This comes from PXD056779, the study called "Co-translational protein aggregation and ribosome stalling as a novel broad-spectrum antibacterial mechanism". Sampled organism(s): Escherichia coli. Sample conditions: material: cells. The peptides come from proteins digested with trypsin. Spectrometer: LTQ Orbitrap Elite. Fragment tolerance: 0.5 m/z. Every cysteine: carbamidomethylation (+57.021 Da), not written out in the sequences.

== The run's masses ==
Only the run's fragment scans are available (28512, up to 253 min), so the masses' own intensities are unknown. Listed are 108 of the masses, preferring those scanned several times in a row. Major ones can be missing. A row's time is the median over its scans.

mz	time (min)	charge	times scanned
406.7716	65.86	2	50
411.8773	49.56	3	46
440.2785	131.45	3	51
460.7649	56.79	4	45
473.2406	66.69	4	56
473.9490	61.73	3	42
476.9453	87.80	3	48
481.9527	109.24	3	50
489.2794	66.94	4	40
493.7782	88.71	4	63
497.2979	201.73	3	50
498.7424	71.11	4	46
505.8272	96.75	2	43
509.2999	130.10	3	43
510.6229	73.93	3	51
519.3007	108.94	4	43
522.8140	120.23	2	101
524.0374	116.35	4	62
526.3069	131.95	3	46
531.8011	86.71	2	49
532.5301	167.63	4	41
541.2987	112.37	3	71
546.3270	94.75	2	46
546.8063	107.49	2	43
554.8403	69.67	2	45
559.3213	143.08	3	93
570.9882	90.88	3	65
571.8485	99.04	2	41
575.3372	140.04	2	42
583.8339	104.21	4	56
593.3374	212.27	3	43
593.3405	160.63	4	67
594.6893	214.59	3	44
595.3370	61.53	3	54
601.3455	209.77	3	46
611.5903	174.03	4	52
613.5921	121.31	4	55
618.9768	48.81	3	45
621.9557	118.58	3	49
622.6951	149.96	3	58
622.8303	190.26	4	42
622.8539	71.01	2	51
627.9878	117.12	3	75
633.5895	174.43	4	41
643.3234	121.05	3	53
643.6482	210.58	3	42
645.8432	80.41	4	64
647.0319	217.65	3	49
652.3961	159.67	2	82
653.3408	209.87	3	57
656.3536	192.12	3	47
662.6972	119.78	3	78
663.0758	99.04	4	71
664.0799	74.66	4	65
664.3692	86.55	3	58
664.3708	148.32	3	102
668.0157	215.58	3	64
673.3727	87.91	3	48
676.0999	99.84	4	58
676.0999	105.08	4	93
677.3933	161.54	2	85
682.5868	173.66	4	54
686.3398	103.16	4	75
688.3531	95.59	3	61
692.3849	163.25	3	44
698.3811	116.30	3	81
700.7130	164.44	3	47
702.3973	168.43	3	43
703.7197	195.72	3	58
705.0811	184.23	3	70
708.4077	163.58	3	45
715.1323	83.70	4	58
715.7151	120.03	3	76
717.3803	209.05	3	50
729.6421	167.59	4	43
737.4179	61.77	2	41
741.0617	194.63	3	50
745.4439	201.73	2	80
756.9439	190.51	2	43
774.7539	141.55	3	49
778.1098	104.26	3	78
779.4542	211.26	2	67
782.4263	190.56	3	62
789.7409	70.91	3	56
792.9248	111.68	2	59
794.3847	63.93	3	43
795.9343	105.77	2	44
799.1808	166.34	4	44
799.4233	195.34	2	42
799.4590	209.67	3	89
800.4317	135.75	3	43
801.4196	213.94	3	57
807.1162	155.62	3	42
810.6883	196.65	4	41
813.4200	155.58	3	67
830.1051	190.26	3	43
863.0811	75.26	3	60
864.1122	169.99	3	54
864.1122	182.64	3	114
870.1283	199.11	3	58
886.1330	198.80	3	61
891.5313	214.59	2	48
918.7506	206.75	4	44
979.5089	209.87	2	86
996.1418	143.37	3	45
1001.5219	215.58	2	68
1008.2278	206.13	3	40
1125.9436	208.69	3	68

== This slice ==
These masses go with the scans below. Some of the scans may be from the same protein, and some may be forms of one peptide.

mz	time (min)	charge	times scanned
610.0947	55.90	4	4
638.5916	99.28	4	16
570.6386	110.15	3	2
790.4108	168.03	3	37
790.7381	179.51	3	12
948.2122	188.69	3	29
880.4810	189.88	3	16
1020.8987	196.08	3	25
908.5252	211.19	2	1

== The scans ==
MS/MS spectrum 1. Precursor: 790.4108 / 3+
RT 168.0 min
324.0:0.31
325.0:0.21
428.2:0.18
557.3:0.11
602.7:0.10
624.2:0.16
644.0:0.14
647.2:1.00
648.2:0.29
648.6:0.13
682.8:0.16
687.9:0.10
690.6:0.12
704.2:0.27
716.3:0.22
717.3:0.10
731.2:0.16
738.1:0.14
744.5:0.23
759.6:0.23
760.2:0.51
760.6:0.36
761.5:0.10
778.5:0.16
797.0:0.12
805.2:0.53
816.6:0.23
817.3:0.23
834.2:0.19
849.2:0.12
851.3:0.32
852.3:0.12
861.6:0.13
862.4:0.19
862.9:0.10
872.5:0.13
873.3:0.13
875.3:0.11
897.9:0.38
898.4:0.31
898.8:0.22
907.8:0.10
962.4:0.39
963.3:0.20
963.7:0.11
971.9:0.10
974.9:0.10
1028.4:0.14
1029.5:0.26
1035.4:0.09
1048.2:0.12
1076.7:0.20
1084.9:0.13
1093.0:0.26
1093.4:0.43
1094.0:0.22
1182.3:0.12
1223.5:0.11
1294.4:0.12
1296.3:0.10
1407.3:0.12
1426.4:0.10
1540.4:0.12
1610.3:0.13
Top hit: AIENFYISNNKISDIPEFVR 99%
Identified fragments: 324.0 -> y5(2+) | 428.2 -> b4 | 602.7 -> y10(2+) | 647.2 -> y5 | 648.2 -> y5 isotope | 704.2 -> b12(2+) | 716.3 -> y12(2+) | 738.1 -> b6 | 760.2 -> y6 | 805.2 -> b14(2+) | 816.6 -> y14(2+) | 834.2 -> b7-17 | 851.3 -> b7 | 852.3 -> b7 isotope | 862.4 -> b15(2+) | 875.3 -> y7 | 897.9 -> y15(2+) | 962.4 -> y8 | 963.3 -> y8 isotope | 971.9 -> y16(2+) | 974.9 -> b17(2+) | 1028.4 -> y17(2+) | 1035.4 -> b9-17 | 1093.4 -> y18(2+) | 1294.4 -> b11

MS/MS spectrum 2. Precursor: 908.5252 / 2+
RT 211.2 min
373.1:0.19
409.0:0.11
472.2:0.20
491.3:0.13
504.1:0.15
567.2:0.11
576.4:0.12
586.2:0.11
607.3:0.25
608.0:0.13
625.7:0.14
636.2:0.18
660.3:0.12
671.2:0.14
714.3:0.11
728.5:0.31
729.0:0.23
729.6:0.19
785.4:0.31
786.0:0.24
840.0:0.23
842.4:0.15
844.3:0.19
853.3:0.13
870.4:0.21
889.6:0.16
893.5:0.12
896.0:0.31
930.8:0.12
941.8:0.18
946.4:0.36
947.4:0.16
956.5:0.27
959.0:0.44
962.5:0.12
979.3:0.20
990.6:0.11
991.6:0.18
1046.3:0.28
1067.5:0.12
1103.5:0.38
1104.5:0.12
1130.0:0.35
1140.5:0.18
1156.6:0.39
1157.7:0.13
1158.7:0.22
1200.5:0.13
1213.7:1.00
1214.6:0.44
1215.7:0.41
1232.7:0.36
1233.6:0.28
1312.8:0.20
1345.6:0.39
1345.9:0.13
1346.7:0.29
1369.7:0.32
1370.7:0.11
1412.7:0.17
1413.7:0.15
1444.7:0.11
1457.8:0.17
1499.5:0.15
Top hit: VFISGVGPIGCLIVSAVK 99%
Identified fragments: 504.1 -> b5 | 607.3 -> y12(2+) | 660.3 -> b7 | 729.0 -> y15(2+) | 785.4 -> y16(2+) | 870.4 -> b9 | 889.6 -> y8 | 946.4 -> y9 | 947.4 -> y9 isotope | 1156.6 -> y11 | 1157.7 -> y11 isotope | 1200.5 -> b12 | 1213.7 -> y12 | 1214.6 -> y12 isotope | 1312.8 -> y13 | 1369.7 -> y14 | 1370.7 -> y14 isotope | 1412.7 -> b14 | 1413.7 -> b14 isotope

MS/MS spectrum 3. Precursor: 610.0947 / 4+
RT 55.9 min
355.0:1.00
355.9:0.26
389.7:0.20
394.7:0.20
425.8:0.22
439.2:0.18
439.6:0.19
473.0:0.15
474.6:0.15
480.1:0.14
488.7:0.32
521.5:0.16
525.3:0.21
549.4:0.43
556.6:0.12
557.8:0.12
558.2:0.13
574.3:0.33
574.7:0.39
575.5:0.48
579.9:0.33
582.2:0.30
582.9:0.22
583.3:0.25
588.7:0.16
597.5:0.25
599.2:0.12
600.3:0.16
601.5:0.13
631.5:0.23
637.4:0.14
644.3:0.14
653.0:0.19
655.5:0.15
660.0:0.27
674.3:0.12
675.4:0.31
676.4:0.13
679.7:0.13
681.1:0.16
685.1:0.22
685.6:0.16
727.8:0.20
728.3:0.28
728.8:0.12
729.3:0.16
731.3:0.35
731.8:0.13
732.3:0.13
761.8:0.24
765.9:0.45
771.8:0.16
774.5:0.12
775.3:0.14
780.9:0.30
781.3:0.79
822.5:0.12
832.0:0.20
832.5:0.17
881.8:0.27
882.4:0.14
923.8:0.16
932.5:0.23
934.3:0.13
Top hit: AALEAGKHVVVDKPFTVTLSQAR 99%
Identified fragments: 574.3 -> y5 | 660.0 -> b13(2+) or b19(3+) | 675.4 -> y6 | 676.4 -> y6 isotope | 731.3 -> y13(2+) | 765.9 -> y21(3+) | 774.5 -> y7 | 781.3 -> y14(2+) | 832.5 -> b16(2+) | 932.5 -> b18(2+)

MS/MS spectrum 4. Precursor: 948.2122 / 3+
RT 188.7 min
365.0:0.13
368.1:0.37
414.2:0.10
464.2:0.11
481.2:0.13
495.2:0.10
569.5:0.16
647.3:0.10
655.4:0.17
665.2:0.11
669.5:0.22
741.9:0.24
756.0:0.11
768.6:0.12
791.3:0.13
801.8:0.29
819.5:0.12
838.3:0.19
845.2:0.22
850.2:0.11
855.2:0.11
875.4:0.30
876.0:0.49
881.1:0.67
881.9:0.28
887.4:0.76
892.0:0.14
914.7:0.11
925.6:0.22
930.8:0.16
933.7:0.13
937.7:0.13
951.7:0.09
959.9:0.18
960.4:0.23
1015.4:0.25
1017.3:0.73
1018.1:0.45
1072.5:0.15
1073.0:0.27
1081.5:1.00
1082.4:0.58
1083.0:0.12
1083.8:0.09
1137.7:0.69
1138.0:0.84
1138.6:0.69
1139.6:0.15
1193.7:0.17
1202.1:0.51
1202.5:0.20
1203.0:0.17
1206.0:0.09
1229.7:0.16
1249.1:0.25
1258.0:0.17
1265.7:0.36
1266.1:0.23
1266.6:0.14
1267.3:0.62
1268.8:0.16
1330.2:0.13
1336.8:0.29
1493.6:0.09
Top hit: AIQQQIENPLAQQILSGELVPGKVIR 90%
Identified fragments: 665.2 -> b6-17 | 669.5 -> y6 | 768.6 -> y7 | 959.9 -> y18(2+) | 1081.5 -> y20(2+) | 1138.0 -> y21(2+) | 1202.1 -> y22(2+) | 1265.7 -> y23(2+) | 1267.3 -> y12 | 1330.2 -> y24(2+)

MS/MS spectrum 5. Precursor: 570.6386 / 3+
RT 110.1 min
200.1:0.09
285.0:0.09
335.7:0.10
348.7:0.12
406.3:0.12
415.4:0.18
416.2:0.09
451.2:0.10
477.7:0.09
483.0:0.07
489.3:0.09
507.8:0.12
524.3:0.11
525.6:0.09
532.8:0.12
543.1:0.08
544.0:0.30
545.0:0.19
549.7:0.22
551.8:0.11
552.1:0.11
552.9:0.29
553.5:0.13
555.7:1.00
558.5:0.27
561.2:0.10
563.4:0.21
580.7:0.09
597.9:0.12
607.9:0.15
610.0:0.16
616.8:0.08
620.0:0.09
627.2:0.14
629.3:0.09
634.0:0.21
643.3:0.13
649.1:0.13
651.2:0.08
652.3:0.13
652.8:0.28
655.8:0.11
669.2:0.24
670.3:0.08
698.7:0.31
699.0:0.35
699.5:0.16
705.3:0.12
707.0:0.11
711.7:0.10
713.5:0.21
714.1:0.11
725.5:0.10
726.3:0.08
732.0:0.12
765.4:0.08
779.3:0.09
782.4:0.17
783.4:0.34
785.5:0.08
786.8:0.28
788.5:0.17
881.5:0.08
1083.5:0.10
Top hit: HFTLKSDVLFNFNK 99%
Identified fragments: 285.0 -> b2 | 406.3 -> b7-18(2+) | 415.4 -> b7(2+) | 627.2 -> b5 | 669.2 -> y5 | 670.3 -> y5 isotope | 713.5 -> y12(2+) | 714.1 -> b6 | 725.5 -> b12(2+) | 782.4 -> y6 | 786.8 -> y13(2+) | 881.5 -> y7 | 1083.5 -> y9

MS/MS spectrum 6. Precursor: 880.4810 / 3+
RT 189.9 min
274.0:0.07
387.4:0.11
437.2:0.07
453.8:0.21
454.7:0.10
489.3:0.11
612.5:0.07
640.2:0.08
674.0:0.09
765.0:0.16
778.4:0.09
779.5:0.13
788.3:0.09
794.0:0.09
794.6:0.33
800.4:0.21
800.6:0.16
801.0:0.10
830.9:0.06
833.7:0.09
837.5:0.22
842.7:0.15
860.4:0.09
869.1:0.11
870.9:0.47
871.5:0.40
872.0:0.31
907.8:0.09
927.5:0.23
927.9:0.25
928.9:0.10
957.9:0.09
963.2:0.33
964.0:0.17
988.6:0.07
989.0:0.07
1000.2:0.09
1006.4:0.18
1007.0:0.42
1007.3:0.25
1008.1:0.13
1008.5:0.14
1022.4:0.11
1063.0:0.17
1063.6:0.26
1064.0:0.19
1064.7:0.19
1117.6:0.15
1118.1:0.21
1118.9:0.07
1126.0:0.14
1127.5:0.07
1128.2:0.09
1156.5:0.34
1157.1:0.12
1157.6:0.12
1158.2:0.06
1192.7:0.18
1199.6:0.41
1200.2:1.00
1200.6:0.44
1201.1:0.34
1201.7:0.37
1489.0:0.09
Top hit: IQSGELSAIPHQLIMDKIYDVLR 90%
Identified fragments: 387.4 -> y3 | 453.8 -> y7(2+) | 778.4 -> y6 | 800.4 -> y21(3+) | 801.0 -> b15-18(2+) | 870.9 -> y14(2+) | 927.9 -> y15(2+) | 963.2 -> y16(2+) | 1007.0 -> y17(2+) | 1063.0 -> y18(2+) | 1118.1 -> b20-18(2+) | 1156.5 -> y20(2+) | 1199.6 -> y21(2+)

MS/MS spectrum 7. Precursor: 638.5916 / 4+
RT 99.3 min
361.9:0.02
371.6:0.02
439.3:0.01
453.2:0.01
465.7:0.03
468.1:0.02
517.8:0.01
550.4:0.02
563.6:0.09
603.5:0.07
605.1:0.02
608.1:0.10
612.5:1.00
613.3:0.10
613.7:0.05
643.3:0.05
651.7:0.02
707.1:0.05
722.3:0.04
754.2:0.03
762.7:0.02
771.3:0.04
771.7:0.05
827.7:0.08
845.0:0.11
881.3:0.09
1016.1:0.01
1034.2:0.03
Top hit: AQGVQLTAKLGYPITDDLDIYTR 60%
Identified fragments: 612.5 -> y10(2+) or y16-18(3+)

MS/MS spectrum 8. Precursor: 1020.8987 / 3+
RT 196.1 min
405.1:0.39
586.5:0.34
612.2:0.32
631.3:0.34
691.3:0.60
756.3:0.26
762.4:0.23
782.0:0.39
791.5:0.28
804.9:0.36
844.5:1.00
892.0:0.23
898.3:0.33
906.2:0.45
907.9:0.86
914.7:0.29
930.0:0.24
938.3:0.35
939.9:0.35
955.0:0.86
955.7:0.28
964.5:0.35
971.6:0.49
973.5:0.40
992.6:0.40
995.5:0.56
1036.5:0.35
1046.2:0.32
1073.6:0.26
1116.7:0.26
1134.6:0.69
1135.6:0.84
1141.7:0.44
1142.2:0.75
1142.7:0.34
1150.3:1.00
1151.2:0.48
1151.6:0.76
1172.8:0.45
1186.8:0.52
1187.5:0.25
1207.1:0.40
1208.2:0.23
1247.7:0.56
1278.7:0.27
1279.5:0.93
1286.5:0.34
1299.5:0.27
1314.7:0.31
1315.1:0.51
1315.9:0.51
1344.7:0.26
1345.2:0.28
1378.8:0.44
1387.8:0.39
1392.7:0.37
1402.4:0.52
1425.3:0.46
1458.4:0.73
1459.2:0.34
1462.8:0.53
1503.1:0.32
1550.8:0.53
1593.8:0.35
Top hit: VIGYTDLPGRLPTQSSQLYGTNLVNLLK 90%
Identified fragments: 586.5 -> y5 | 756.3 -> b14(2+) | 762.4 -> b7 | 907.9 -> b17(2+) | 914.7 -> y8 | 930.0 -> y17-17(2+) or y17-18(2+) | 938.3 -> y17(2+) | 964.5 -> b18(2+) | 971.6 -> y9 | 995.5 -> y18(2+) | 1073.6 -> y19(2+) | 1116.7 -> y10-18 | 1134.6 -> y10 | 1150.3 -> y21(2+) | 1207.1 -> y22(2+) | 1247.7 -> y11 | 1278.7 -> b24-18(2+) | 1315.1 -> y24(2+) | 1345.2 -> b25(2+) | 1462.8 -> y13

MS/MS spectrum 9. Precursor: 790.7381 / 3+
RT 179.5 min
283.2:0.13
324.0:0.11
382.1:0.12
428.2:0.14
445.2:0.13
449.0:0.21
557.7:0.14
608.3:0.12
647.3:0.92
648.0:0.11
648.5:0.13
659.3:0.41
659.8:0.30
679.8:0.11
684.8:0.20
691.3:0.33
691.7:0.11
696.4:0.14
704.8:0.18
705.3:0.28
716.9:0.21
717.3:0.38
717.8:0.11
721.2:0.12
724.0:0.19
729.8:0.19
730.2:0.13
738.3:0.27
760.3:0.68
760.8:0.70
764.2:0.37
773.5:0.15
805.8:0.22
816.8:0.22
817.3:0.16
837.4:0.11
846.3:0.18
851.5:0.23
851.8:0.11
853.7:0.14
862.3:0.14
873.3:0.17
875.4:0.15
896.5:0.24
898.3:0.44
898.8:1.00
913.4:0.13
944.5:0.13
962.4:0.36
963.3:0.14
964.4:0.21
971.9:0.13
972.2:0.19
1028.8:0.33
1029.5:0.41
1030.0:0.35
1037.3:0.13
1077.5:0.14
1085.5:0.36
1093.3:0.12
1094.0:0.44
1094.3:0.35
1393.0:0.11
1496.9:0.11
Relative to scan 1, this peptide measures about 0.98 Da heavier. Recurring here: scan 1's b6, b7, b15(2+), y5, y7, y8, y14(2+) and y16(2+).
Top hit: AIENFYISN[+0.9840]NKISDIPEFVR 55%; AIENFYISNN[+0.9840]KISDIPEFVR 40%
Localization is not certain.
Identified fragments for the first candidate: 428.2 -> b4 | 647.3 -> y5 | 659.3 -> y11(2+) | 705.3 -> b12(2+) | 717.3 -> y12(2+) | 738.3 -> b6 | 760.8 -> y13(2+) | 805.8 -> b14(2+) | 816.8 -> y14(2+) | 851.5 -> b7 | 862.3 -> b15(2+) | 875.4 -> y7 | 898.8 -> y15(2+) | 944.5 -> y8-18 | 962.4 -> y8 | 963.3 -> y8 isotope | 972.2 -> y16(2+) | 1029.5 -> y17(2+) | 1094.0 -> y18(2+)

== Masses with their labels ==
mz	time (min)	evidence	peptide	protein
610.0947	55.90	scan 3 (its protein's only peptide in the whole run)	AALEAGKHVVVDKPFTVTLSQAR	ydgJ (rests on one peptide)
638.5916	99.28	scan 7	AQGVQLTAKLGYPITDDLDIYTR (uncertain)	ompA, if the peptide is right
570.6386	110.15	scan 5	HFTLKSDVLFNFNK	ompA
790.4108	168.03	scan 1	AIENFYISNNKISDIPEFVR	aspA
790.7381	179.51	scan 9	AIENFYISN[+0.9840]NKISDIPEFVR (site uncertain)	aspA
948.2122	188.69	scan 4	AIQQQIENPLAQQILSGELVPGKVIR	clpB
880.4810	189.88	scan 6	IQSGELSAIPHQLIMDKIYDVLR	gatZ
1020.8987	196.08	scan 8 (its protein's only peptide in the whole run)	VIGYTDLPGRLPTQSSQLYGTNLVNLLK	pntA (rests on one peptide)
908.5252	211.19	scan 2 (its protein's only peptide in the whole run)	VFISGVGPIGCLIVSAVK	idnD (rests on one peptide)